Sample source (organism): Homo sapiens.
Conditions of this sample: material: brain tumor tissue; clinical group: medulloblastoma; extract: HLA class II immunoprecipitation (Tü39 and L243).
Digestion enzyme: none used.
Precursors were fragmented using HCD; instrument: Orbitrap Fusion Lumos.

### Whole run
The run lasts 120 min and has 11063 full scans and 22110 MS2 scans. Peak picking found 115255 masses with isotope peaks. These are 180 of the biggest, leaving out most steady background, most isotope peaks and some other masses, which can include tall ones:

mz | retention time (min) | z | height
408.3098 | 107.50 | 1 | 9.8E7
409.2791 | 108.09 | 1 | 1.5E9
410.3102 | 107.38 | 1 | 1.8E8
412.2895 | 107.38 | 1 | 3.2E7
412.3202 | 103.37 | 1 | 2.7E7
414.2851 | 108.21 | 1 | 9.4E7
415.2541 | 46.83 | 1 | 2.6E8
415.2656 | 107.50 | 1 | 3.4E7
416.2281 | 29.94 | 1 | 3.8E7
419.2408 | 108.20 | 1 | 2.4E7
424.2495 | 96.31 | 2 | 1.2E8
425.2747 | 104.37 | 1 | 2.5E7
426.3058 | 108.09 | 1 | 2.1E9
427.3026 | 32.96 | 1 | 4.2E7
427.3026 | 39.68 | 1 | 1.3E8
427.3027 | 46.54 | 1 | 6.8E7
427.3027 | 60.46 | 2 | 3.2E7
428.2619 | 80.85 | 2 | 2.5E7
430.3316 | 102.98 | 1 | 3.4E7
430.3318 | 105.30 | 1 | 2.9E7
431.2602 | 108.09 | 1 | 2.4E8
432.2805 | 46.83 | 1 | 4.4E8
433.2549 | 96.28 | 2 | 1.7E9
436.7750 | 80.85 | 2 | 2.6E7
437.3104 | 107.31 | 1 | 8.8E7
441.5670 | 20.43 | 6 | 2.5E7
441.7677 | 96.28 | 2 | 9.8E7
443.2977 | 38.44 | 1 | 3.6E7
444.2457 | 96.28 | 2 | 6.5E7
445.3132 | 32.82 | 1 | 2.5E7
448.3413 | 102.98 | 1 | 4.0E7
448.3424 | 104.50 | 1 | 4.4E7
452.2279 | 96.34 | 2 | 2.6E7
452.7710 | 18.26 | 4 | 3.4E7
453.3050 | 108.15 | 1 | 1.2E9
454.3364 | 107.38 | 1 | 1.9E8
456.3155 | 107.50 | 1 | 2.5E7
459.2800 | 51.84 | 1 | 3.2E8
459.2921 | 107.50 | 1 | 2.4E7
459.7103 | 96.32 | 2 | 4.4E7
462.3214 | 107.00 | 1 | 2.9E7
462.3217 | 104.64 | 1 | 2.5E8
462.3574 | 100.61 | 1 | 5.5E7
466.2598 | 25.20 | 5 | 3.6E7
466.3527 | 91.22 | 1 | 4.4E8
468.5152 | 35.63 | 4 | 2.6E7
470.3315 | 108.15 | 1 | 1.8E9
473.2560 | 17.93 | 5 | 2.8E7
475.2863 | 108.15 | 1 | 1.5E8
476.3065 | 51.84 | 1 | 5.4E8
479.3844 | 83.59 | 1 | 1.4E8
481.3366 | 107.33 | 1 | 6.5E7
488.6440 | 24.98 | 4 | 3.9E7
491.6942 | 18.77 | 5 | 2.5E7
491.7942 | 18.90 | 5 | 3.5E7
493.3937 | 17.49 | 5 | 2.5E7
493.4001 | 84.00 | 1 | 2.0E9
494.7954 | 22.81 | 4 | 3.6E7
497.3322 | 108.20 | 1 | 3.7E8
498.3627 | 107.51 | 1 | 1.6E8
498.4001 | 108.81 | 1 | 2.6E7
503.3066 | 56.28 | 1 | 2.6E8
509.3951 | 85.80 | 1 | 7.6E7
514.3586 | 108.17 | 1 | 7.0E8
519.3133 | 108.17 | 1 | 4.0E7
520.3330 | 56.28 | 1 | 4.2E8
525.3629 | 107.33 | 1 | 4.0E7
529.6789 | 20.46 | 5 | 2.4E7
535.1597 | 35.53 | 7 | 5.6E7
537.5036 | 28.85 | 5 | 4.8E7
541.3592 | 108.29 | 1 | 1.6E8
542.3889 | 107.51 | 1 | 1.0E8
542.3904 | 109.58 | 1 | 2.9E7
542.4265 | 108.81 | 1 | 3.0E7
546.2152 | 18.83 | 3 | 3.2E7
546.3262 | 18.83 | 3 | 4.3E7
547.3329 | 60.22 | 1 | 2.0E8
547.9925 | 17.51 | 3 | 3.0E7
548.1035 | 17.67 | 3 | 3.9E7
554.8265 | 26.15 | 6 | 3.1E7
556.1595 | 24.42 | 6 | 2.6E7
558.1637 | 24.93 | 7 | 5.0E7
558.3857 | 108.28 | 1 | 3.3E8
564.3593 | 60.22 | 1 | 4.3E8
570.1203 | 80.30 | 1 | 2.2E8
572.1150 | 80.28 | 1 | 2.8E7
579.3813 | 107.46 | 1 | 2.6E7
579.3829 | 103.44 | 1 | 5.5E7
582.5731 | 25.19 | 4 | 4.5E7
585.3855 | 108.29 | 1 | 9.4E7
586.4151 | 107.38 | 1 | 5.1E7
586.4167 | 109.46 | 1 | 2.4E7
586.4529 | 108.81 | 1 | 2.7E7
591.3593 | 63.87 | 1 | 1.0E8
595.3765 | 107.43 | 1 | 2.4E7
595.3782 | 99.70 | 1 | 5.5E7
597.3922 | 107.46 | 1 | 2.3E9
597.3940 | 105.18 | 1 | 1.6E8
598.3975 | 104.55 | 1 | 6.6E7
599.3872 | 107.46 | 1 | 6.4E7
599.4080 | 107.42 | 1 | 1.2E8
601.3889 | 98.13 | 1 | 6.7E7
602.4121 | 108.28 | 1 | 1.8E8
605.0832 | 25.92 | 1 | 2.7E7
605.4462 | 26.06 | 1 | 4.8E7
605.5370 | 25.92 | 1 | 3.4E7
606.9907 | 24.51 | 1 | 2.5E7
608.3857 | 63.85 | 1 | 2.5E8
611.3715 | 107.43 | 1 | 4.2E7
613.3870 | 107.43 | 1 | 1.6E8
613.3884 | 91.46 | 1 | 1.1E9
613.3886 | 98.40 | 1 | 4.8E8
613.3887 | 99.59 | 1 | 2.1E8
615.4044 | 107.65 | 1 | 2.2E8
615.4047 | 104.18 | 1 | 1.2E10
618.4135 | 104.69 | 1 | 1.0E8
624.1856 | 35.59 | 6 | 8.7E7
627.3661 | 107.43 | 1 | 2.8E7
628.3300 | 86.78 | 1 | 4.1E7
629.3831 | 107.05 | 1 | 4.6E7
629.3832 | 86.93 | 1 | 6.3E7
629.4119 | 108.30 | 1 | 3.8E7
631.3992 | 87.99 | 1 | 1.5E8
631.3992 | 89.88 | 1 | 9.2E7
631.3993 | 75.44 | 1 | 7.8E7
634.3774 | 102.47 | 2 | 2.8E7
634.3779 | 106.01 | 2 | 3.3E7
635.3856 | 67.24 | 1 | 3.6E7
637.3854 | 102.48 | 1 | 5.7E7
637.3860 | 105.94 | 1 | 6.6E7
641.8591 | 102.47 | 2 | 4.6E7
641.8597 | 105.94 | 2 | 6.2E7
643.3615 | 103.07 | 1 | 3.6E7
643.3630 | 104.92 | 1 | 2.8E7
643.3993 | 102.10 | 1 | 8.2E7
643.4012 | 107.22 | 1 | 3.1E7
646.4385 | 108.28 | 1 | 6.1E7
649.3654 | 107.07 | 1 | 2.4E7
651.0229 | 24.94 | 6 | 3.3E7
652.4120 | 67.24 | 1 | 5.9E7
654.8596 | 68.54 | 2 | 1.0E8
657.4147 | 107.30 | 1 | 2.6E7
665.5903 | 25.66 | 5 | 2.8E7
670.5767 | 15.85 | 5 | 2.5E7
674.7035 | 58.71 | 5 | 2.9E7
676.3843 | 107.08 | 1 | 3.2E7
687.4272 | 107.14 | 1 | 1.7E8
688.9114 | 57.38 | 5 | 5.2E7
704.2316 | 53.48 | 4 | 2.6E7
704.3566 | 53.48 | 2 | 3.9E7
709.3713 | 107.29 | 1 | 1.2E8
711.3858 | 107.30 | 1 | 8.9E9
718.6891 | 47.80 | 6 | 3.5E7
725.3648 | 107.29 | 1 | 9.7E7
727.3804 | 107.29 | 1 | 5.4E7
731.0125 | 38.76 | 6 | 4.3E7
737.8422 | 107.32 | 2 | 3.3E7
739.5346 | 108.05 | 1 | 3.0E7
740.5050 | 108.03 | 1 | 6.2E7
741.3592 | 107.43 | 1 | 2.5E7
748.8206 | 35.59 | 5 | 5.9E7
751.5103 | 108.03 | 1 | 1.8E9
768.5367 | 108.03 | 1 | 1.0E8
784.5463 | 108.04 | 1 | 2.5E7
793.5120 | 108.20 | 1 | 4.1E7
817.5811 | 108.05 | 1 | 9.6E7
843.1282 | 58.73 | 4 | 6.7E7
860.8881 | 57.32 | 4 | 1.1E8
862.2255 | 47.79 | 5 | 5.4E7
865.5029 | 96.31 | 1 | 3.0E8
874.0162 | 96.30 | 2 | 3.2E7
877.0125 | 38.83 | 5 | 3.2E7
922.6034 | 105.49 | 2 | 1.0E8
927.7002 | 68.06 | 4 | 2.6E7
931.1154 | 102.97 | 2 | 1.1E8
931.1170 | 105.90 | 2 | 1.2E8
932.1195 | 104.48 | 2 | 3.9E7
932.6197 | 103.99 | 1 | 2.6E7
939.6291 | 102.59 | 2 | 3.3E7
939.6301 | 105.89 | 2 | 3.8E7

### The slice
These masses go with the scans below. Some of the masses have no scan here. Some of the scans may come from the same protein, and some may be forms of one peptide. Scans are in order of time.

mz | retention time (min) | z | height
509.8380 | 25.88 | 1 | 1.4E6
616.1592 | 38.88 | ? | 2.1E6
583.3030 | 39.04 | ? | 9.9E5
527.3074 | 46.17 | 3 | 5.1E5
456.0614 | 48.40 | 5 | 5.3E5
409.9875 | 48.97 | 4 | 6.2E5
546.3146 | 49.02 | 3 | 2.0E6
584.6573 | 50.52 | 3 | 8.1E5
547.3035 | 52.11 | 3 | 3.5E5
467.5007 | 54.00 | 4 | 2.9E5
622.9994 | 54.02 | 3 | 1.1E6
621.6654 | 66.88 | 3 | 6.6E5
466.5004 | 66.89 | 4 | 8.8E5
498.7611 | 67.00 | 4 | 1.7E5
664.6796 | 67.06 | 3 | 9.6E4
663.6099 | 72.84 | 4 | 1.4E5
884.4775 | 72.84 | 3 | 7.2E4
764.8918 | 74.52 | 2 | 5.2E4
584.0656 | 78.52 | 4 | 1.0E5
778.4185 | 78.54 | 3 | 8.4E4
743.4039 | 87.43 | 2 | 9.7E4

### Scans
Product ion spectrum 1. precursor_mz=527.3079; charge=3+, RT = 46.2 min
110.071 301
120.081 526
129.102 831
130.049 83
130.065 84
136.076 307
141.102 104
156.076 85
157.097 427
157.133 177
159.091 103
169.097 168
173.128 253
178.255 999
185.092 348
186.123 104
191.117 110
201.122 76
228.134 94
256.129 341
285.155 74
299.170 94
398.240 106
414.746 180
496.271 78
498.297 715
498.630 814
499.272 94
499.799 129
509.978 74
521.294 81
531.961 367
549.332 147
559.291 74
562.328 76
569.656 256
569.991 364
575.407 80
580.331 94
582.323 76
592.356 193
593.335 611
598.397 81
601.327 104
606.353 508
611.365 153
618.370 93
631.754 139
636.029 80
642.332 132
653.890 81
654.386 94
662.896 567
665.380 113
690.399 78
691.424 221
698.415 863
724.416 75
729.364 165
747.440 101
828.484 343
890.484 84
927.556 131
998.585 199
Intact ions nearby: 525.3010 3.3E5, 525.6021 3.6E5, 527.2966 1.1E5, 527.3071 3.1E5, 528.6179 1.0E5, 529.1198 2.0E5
Peptide matches: {"SPAINVAVHVFRKAA": 0.99}
From: Transthyretin (TTR, P02766)
Fragment annotation:
110.07: immonium H
120.08: immonium F
157.10: a2
185.09: b2
228.13: a3
256.13: b3
285.16: internal NVA
299.17: internal AIN
398.24: internal AINV
414.75: y7 2+
498.30: y14 3+
498.63: y14 3+ iso1
499.80: y9 2+
549.33: y10 2+
582.32: b6
592.36: y5
606.35: y11 2+
654.39: y12-NH3 2+
662.90: y12 2+
691.42: y6
698.42: y13 2+
828.48: y7
927.56: y8
998.59: y9

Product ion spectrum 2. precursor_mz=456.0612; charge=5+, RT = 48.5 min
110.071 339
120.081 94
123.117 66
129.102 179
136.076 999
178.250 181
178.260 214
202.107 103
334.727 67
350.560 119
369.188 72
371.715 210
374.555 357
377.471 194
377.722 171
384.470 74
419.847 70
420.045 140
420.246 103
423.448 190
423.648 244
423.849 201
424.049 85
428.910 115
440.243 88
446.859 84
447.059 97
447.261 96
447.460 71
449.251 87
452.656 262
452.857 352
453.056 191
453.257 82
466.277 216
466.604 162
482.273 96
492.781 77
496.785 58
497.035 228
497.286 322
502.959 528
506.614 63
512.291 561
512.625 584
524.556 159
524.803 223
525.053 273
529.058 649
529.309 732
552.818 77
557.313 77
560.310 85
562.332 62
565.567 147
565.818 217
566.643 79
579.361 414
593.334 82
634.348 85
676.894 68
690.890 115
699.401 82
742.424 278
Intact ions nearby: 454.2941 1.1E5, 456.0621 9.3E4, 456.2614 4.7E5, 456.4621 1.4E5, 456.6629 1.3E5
Peptide matches: {"(pyro)-QRTIVIRRDYLHYIRKY": 0.99}
From: Small ribosomal subunit protein uS17 (RPS11, P62280)
Fragment annotation:
110.07: immonium H
136.08: immonium Y
369.19: b3
371.72: y5 2+
374.56: b9 3+
428.91: b10 3+
440.24: y6 2+
449.25: y3-NH3
452.66: precursor-NH3 5+
452.86: precursor-NH3 5+ iso1
453.06: precursor-NH3 5+ iso2
453.26: precursor-NH3 5+ iso3
466.28: y3
466.60: b11 3+
482.27: b4
496.79: y7 2+
512.29: b12 3+
512.63: b12 3+ iso1
552.82: b9-NH3 2+
562.33: y4-NH3
566.64: b13 3+
579.36: y4
634.35: b10-NH3 2+
690.89: b11-NH3 2+
699.40: b11 2+
742.42: y5

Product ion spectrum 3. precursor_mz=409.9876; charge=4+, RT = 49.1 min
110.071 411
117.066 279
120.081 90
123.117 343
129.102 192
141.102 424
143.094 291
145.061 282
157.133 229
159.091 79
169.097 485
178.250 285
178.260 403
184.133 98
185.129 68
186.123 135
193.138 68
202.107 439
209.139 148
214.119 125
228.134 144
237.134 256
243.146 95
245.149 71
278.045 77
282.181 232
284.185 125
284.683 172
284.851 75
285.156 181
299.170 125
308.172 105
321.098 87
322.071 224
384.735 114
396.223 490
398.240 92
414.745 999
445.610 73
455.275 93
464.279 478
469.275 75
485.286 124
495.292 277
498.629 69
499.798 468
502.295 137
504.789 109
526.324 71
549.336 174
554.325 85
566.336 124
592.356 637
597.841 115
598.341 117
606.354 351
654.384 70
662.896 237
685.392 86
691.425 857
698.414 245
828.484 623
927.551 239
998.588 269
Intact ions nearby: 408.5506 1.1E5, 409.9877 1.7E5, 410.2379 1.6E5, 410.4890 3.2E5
Compared with scan 1, the neutral mass is about 57.02 Da heavier. The peaks in common include that scan's y7 2+, y8, y9, y9 2+, y10 2+, y11 2+, y12 2+ and y13 2+.
Peptide matches: {"GSPAINVAVHVFRKAA": 0.99}
From: Transthyretin (TTR, P02766)
Fragment annotation:
110.07: immonium H
117.07: a2
120.08: immonium F
141.10: internal PA-CO
145.06: b2
157.13: internal AI-CO
169.10: internal PA
185.13: internal AI
209.14: internal VH-CO
214.12: a3
228.13: internal IN
237.13: internal VH
282.18: internal PAI
285.16: internal NVA
299.17: internal AIN
308.17: internal AVH
396.22: internal PAIN
398.24: internal AINV
414.75: y7 2+
464.28: y8 2+
495.29: internal PAINV
499.80: y9 2+
549.34: y10 2+
592.36: y5
597.84: y11-NH3 2+
598.34: y11-NH3 2+ iso1
606.35: y11 2+
654.38: y12-NH3 2+
662.90: y12 2+
691.43: y6
698.41: y13 2+
828.48: y7
927.55: y8
998.59: y9

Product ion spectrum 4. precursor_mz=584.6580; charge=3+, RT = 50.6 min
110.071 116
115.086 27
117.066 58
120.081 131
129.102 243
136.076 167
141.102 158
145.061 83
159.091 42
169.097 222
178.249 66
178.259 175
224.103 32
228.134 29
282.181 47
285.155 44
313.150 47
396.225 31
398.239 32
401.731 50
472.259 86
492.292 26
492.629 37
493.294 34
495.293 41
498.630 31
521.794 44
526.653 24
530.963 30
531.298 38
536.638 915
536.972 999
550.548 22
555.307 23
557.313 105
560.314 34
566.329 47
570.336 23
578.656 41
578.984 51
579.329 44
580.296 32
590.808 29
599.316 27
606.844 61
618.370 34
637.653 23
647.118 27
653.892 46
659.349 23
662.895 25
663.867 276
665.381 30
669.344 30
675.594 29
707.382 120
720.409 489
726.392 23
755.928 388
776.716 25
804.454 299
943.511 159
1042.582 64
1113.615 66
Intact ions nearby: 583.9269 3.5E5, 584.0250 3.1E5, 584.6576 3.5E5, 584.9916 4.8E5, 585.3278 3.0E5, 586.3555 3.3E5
Against scan 3, this peptide measures about 115.03 Da heavier. Recurring here: scan 3's b2. Moved by the same mass, divided by the ion's charge: scan 3's y5 to 707.38 (y6 here), y7 to 943.51 (y8 here), y7 2+ to 472.26 (y8 2+ here), y8 to 1042.58 (y9 here), y8 2+ to 521.79 (y9 2+ here).
Peptide matches: {"GSPAINVAVHVFRKAAD": 0.99}
From: Transthyretin (TTR, P02766)
Fragment annotation:
110.07: immonium H
117.07: a2
120.08: immonium F
141.10: internal PA-CO
145.06: b2
169.10: internal PA
224.10: b3-H2O
228.13: internal IN
282.18: internal PAI
285.16: a4
313.15: b4
396.23: internal PAIN
398.24: internal AINV
472.26: y8 2+
495.29: internal PAINV
521.79: y9 2+
536.64: y15 3+
536.97: y15 3+ iso1
557.31: y10 2+
560.31: y5
566.33: internal PAINVA
578.66: precursor-H2O 3+
578.98: precursor-NH3 3+
606.84: y11 2+
663.87: y12 2+
707.38: y6
720.41: y13 2+
755.93: y14 2+
804.45: y15 2+
943.51: y8
1042.58: y9
1113.62: y10

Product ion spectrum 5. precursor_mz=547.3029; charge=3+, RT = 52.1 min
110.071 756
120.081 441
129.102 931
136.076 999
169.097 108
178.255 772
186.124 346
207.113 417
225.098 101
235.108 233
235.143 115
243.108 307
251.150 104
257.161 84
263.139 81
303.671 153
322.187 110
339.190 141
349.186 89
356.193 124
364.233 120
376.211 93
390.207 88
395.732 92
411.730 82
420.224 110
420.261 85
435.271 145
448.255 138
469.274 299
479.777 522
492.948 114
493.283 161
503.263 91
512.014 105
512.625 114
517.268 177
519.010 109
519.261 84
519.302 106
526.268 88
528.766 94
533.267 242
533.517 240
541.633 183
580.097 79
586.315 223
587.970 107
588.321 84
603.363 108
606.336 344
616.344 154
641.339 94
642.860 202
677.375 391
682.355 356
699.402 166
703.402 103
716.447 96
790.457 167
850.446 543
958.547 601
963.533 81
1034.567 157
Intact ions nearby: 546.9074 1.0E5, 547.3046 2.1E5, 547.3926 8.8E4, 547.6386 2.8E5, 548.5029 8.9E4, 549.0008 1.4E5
Peptide matches: {"YAGKYVPAIAHLIHS": 0.99}
From: Probable serine carboxypeptidase CPVL (CPVL, Q9H3G5)
Fragment annotation:
110.07: immonium H
136.08: immonium Y
169.10: internal PA
186.12: internal GK
207.11: a2
225.10: y2-H2O
235.11: b2
235.14: y4 2+
243.11: y2
251.15: internal HL
257.16: internal AGK
263.14: internal YV
303.67: y5 2+
322.19: internal IAH
339.19: y6 2+
349.19: internal GKY
356.19: y3
364.23: internal HLI
390.21: b7 2+
395.73: y7 2+
420.22: b4
435.27: internal IAHL
448.26: internal GKYV
469.27: y4
479.78: y9 2+
492.95: y14 3+
493.28: y14 3+ iso1
541.63: precursor-NH3 3+
586.32: b11 2+
588.32: y5-H2O
603.36: internal PAIAHL
606.34: y5
642.86: b12 2+
677.38: y6
682.36: b6
699.40: b13 2+
703.40: y13 2+
790.46: y7
850.45: b8
958.55: y9
963.53: b9
1034.57: b10

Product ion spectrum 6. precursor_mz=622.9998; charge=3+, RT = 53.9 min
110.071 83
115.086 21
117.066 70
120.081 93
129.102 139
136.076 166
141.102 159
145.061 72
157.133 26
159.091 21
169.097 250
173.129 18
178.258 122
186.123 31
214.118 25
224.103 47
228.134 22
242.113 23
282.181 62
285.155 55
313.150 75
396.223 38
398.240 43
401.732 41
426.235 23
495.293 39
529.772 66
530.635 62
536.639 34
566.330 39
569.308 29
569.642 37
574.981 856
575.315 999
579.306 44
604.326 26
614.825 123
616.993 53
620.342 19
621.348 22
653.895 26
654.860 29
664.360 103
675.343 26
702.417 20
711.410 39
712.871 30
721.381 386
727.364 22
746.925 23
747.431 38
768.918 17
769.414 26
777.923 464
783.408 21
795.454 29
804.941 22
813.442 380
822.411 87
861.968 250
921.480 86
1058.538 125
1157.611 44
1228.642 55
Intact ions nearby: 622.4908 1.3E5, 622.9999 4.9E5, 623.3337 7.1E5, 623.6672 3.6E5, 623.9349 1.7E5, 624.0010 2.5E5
Against scan 4, the neutral mass is about 115.03 Da heavier. The peaks in common include scan 4's b2 and b4. Shifted by that mass, divided by the ion's charge: that scan's y5 to 675.34 (y6 here), y6 to 822.41 (y7 here), y8 to 1058.54 (y9 here), y8 2+ to 529.77 (y9 2+ here), y9 to 1157.61 (y10 here).
Peptide matches: {"GSPAINVAVHVFRKAADD": 0.99}
From: Transthyretin (TTR, P02766)
Fragment annotation:
110.07: immonium H
117.07: a2
120.08: immonium F
141.10: internal PA-CO
145.06: b2
169.10: internal PA
214.12: a3
224.10: b3-H2O
228.13: internal IN
242.11: b3
282.18: internal PAI
285.16: a4
313.15: b4
396.22: internal PAIN
398.24: a5
426.24: b5
495.29: internal PAINV
529.77: y9 2+
566.33: internal PAINVA
574.98: y16 3+
575.32: y16 3+ iso1
579.31: y10 2+
614.83: y11 2+
616.99: precursor-H2O 3+
664.36: y12 2+
675.34: y6
712.87: y13-NH3 2+
721.38: y13 2+
768.92: y14-H2O 2+
769.41: y14-NH3 2+
777.92: y14 2+
813.44: y15 2+
822.41: y7
861.97: y16 2+
921.48: y8
1058.54: y9
1157.61: y10
1228.64: y11

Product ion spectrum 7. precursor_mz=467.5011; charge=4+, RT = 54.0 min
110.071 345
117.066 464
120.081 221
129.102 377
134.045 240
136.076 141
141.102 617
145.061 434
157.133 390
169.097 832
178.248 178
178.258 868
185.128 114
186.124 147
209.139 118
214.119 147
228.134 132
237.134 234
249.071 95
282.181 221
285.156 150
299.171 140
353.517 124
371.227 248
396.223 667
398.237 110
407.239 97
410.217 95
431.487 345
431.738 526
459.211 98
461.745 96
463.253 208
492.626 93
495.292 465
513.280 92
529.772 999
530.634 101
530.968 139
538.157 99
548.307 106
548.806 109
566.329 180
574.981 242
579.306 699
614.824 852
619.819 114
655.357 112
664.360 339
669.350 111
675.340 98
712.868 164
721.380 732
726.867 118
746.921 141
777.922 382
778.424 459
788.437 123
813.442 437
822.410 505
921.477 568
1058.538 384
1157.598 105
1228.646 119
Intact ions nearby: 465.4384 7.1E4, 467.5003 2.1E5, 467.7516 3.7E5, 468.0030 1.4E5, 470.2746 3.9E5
Same neutral mass as scan 6, at another charge and at about the same time. Shared peaks include scan 6's y10 2+, y11, y11 2+, y12 2+, y13 2+, y14 2+, y15 2+ and y16 3+.
Peptide matches: {"GSPAINVAVHVFRKAADD": 0.99}
From: Transthyretin (TTR, P02766)
Fragment annotation:
110.07: immonium H
117.07: a2
120.08: immonium F
134.05: y1
141.10: internal PA-CO
145.06: b2
157.13: internal AI-CO
169.10: internal PA
185.13: internal AI
209.14: internal VH-CO
214.12: a3
228.13: internal IN
237.13: internal VH
249.07: y2
282.18: internal PAI
285.16: internal NVA
299.17: internal AIN
353.52: y9 3+
396.22: internal PAIN
398.24: internal AINV
407.24: internal VAVH
410.22: y11 3+
431.49: y16 4+
431.74: y16 4+ iso1
495.29: internal PAINV
529.77: y9 2+
566.33: internal PAINVA
574.98: y16 3+
579.31: y10 2+
614.82: y11 2+
655.36: y12-H2O 2+
664.36: y12 2+
675.34: y6
712.87: y13-NH3 2+
721.38: y13 2+
777.92: y14 2+
778.42: y14 2+ iso1
813.44: y15 2+
822.41: y7
921.48: y8
1058.54: y9
1157.60: y10
1228.65: y11

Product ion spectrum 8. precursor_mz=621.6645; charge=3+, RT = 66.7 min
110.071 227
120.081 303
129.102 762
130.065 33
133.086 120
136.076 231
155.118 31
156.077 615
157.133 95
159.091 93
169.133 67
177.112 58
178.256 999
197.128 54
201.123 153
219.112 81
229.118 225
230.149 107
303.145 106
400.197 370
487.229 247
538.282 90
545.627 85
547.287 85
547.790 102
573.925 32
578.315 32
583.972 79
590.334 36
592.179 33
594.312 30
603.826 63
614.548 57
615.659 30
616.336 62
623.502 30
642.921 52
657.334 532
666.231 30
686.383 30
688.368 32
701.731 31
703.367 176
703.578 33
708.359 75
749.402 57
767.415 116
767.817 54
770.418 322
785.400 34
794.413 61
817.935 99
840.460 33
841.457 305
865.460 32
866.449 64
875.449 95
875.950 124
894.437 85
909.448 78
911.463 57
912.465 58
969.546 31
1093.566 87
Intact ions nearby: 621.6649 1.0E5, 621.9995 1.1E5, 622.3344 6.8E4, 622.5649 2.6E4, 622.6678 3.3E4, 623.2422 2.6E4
Peptide matches: {"IDTKSYWKALGISPFH": 0.99}
From: Transthyretin (TTR, P02766)
Fragment annotation:
110.07: immonium H
120.08: immonium F
136.08: immonium Y
156.08: y1
159.09: immonium W
201.12: a2
229.12: b2
230.15: internal TK
303.15: y2
400.20: y3
487.23: y4
538.28: b9-H2O 2+
545.63: y14 3+
547.29: b9 2+
547.79: b9 2+ iso1
578.32: y10 2+
583.97: y15 3+
603.83: b10 2+
615.66: precursor-H2O 3+
657.33: y6
703.37: y12 2+
708.36: b6
767.42: y13 2+
770.42: y7
817.94: y14 2+
841.46: y8
866.45: y15-H2O 2+
875.45: y15 2+
875.95: y15 2+ iso1
894.44: b7
969.55: y9
1093.57: b9

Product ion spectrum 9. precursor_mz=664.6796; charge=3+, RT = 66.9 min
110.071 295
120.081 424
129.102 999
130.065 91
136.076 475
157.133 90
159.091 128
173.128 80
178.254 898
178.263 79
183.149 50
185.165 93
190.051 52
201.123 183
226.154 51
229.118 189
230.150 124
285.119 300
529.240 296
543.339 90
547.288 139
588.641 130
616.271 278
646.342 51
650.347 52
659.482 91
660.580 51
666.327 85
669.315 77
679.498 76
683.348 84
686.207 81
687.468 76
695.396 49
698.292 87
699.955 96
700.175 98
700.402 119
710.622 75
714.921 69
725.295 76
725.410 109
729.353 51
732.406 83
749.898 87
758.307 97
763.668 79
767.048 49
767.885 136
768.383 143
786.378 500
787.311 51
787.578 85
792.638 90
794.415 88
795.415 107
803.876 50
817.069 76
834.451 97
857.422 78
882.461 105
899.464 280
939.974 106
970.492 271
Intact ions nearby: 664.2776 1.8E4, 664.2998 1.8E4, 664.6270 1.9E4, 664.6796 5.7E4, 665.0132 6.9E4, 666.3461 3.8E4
Relative to scan 8, this peptide measures about 129.05 Da heavier. Shared peaks include that scan's b2 and b9 2+. Shifted by that mass: scan 8's y1 to 285.12 (y2 here), y3 to 529.24 (y4 here), y4 to 616.27 (y5 here), y6 to 786.38 (y7 here), y7 to 899.46 (y8 here).
Peptide matches: {"IDTKSYWKALGISPFHE": 0.99}
From: Transthyretin (TTR, P02766)
Fragment annotation:
110.07: immonium H
120.08: immonium F
136.08: immonium Y
159.09: immonium W
201.12: a2
229.12: b2
230.15: internal TK
285.12: y2
529.24: y4
547.29: b9 2+
588.64: y15 3+
616.27: y5
729.35: y6
732.41: b13 2+
767.89: y13 2+
768.38: y13 2+ iso1
786.38: y7
882.46: y15 2+
899.46: y8
939.97: y16 2+
970.49: y9

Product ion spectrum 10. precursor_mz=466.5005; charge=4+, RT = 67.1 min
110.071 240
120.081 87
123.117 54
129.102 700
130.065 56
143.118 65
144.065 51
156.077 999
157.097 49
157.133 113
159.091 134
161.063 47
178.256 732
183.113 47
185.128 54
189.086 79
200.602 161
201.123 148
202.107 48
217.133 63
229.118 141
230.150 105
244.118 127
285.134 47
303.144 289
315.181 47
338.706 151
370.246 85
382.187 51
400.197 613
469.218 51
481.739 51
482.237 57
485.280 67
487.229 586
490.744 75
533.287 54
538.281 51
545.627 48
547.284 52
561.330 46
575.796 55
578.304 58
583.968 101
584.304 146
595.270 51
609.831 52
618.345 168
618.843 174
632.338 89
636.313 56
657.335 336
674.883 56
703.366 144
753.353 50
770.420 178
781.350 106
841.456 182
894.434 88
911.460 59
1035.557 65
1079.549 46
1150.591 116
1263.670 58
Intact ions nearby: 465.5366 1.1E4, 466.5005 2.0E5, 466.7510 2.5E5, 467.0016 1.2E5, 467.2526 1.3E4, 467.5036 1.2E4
The same neutral mass as scan 8, in a different charge state and at about the same time. Recurring here: scan 8's y3, y4, y6, y7, y8, y12 2+, y14 3+ and y15 3+.
Peptide matches: {"IDTKSYWKALGISPFH": 0.99}
From: Transthyretin (TTR, P02766)
Fragment annotation:
110.07: immonium H
120.08: immonium F
156.08: y1
157.13: internal AL-CO
159.09: immonium W
185.13: internal AL
200.60: y3 2+
201.12: a2
229.12: b2
230.15: internal TK
244.12: y4 2+
285.13: y2-H2O
303.14: y2
315.18: internal WK
370.25: internal KALG
382.19: y3-H2O
400.20: y3
469.22: y4-H2O
485.28: y9 2+
487.23: y4
538.28: b9-H2O 2+
545.63: y14 3+
547.28: b9 2+
583.97: y15 3+
584.30: y15 3+ iso1
632.34: b11 2+
657.34: y6
703.37: y12 2+
770.42: y7
841.46: y8
894.43: b7
1263.67: b11

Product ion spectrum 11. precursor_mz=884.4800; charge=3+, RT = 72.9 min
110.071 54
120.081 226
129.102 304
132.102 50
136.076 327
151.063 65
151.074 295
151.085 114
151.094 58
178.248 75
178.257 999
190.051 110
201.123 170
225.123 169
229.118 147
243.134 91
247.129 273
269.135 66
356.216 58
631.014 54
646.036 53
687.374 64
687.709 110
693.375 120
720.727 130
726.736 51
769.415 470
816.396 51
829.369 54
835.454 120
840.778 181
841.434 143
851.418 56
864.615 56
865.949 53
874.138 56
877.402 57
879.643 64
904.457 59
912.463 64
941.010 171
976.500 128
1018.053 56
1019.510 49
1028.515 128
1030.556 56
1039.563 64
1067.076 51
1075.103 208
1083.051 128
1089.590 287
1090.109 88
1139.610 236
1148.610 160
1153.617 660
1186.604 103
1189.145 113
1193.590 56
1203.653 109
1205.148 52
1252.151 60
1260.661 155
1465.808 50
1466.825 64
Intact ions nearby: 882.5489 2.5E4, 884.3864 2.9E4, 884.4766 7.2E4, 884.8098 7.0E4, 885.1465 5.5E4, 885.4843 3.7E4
Peptide matches: {"(ac)-SILKIHAREIFDSRGNPTVEVDL": 0.90}
From: Alpha-enolase (ENO1, P06733)
Fragment annotation:
110.07: immonium H
120.08: immonium F
132.10: y1
225.12: b2-H2O
229.12: y2-H2O
243.13: b2
247.13: y2
356.22: b3
1019.51: y18-NH3 2+
1030.56: b18-H2O 2+
1039.56: b18 2+
1139.61: y20-H2O 2+
1148.61: y20 2+
1153.62: b20 2+
1186.60: y11
1205.15: y21 2+
1252.15: b22-NH3 2+
1260.66: b22 2+
1465.81: b12

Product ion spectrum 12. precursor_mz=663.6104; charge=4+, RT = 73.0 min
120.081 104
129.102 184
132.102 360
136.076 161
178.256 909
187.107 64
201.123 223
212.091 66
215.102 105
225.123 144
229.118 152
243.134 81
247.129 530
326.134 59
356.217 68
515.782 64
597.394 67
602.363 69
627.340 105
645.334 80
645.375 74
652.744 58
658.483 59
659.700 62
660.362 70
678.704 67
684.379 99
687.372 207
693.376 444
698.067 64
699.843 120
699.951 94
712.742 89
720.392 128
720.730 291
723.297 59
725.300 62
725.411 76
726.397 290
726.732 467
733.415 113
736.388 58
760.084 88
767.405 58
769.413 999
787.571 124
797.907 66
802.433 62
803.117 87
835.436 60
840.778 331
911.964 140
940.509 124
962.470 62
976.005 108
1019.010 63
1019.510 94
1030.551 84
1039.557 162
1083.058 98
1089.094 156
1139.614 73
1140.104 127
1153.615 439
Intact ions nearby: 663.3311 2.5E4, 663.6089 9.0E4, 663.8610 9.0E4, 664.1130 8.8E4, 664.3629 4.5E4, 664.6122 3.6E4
Same neutral mass as scan 11, at another charge and at about the same time. Recurring here: scan 11's b2, b3, b18 2+, b20 2+, y1 and y2.
Peptide matches: {"(ac)-SILKIHAREIFDSRGNPTVEVDL": 0.99}
From: Alpha-enolase (ENO1, P06733)
Fragment annotation:
120.08: immonium F
132.10: y1
187.11: internal VD-CO
201.12: internal TV
215.10: internal VD
225.12: b2-H2O
229.12: y2-H2O
243.13: b2
247.13: y2
356.22: b3
597.39: b5
602.36: b10 2+
627.34: b16 3+
693.38: b18 3+
726.40: b19 3+
726.73: b19 3+ iso1
733.42: b12 2+
769.41: b20 3+
802.43: b21 3+
840.78: b22 3+
940.51: b16 2+
1019.01: y18-H2O 2+
1019.51: y18-NH3 2+
1030.55: b18-H2O 2+
1039.56: b18 2+
1089.09: b19 2+
1153.62: b20 2+

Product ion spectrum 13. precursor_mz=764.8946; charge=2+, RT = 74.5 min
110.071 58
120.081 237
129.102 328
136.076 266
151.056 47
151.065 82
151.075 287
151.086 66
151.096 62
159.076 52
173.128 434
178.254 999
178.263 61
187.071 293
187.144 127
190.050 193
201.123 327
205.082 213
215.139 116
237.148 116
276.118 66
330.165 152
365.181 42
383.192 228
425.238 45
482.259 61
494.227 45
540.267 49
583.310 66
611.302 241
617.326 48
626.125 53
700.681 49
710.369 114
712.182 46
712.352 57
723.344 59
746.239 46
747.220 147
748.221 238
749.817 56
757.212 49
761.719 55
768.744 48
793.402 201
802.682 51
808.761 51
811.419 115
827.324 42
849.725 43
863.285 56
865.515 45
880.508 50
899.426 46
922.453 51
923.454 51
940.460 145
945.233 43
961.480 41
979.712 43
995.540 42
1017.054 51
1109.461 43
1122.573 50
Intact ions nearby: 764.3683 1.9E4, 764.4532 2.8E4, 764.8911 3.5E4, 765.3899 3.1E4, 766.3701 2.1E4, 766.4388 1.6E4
Peptide matches: {"SIEPGVEVEVTIADA": 0.99}
From: Small ribosomal subunit protein uS10 (RPS20, P60866)
Fragment annotation:
173.13: a2
187.07: y2-H2O
201.12: b2
205.08: y2
276.12: y3
330.17: b3
383.19: internal EPGV
482.26: internal PGVEV
583.31: b6
611.30: internal PGVEVE
712.35: b7
793.40: b8-H2O
811.42: b8
922.45: b9-H2O
923.45: b9-H2O iso1
940.46: b9
1122.57: b11-H2O

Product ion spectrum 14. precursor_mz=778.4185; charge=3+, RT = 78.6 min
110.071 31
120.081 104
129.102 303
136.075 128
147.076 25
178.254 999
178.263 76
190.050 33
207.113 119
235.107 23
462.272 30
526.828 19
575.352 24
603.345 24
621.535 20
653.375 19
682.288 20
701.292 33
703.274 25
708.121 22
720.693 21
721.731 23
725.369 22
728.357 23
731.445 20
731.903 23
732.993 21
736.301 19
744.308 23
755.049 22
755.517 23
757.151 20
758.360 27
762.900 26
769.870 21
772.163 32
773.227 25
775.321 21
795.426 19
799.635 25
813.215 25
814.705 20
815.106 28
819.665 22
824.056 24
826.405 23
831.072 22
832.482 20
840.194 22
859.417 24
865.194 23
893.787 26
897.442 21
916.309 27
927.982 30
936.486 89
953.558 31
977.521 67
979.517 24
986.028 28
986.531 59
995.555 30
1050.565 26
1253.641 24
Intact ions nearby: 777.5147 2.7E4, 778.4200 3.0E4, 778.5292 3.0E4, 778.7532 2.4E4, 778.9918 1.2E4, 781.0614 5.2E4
Peptide matches: {"SFKVSFLSALEEYTKKLNTQ": 0.99}
From: Apolipoprotein A-I (APOA1, P02647)
Fragment annotation:
120.08: immonium F
136.08: immonium Y
147.08: y1
207.11: a2
235.11: b2
462.27: b4
603.35: y5
731.45: y6
762.90: y13 2+
832.48: y7
927.98: y16-NH3 2+
936.49: y16 2+
977.52: b17-H2O 2+
986.03: y17 2+
986.53: b17 2+
995.56: y8
1253.64: y10

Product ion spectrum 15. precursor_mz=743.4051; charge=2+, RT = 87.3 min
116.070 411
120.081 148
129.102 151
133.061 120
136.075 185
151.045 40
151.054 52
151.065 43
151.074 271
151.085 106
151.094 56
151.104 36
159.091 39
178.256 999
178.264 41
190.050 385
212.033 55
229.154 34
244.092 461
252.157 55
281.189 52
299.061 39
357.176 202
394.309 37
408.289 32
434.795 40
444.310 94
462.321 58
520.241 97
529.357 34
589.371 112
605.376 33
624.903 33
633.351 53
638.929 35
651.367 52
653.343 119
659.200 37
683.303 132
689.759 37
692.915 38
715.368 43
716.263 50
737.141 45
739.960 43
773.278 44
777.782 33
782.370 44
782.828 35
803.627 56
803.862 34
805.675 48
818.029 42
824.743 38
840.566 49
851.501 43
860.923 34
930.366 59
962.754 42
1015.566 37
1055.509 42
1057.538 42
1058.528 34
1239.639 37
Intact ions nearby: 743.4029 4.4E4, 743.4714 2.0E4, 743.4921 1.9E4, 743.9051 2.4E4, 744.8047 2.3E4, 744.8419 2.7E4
Peptide matches: {"DQLYYVKFLSLP": 0.99}
From: Probable serine carboxypeptidase CPVL (CPVL, Q9H3G5)
Fragment annotation:
116.07: y1
120.08: immonium F
136.08: immonium Y
229.15: y2
244.09: b2
357.18: b3
520.24: b4
683.30: b5
782.37: b6
1057.54: b8
1239.64: b10-H2O

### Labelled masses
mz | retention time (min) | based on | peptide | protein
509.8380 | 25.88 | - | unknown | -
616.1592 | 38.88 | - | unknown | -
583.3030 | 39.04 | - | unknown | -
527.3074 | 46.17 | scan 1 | SPAINVAVHVFRKAA | TTR
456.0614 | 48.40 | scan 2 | (pyro)-QRTIVIRRDYLHYIRKY | RPS11
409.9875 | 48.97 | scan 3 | GSPAINVAVHVFRKAA | TTR
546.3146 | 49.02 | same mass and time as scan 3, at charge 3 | GSPAINVAVHVFRKAA | TTR
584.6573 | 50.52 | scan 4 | GSPAINVAVHVFRKAAD | TTR
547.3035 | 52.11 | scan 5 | YAGKYVPAIAHLIHS | CPVL
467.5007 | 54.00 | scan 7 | GSPAINVAVHVFRKAADD | TTR
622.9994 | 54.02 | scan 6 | GSPAINVAVHVFRKAADD | TTR
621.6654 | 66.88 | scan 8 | IDTKSYWKALGISPFH | TTR
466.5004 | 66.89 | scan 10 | IDTKSYWKALGISPFH | TTR
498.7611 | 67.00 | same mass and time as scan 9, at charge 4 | IDTKSYWKALGISPFHE | TTR
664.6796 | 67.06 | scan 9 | IDTKSYWKALGISPFHE | TTR
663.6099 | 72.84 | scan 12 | (ac)-SILKIHAREIFDSRGNPTVEVDL | ENO1
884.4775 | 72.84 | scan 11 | (ac)-SILKIHAREIFDSRGNPTVEVDL | ENO1
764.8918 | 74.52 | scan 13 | SIEPGVEVEVTIADA | RPS20
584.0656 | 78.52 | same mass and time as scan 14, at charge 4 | SFKVSFLSALEEYTKKLNTQ | APOA1
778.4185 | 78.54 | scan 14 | SFKVSFLSALEEYTKKLNTQ | APOA1
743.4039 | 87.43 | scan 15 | DQLYYVKFLSLP | CPVL

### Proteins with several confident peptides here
- Scans 1, 3, 4, 6, 7, 8, 9 and 10: 6 peptides of Transthyretin (TTR, P02766). These scans cover residues 42-59 and 93-109 of its 147 residues.
- Scans 5 and 15: 2 peptides of Probable serine carboxypeptidase CPVL (CPVL, Q9H3G5). These scans cover residues 205-219 and 325-336 of its 476 residues.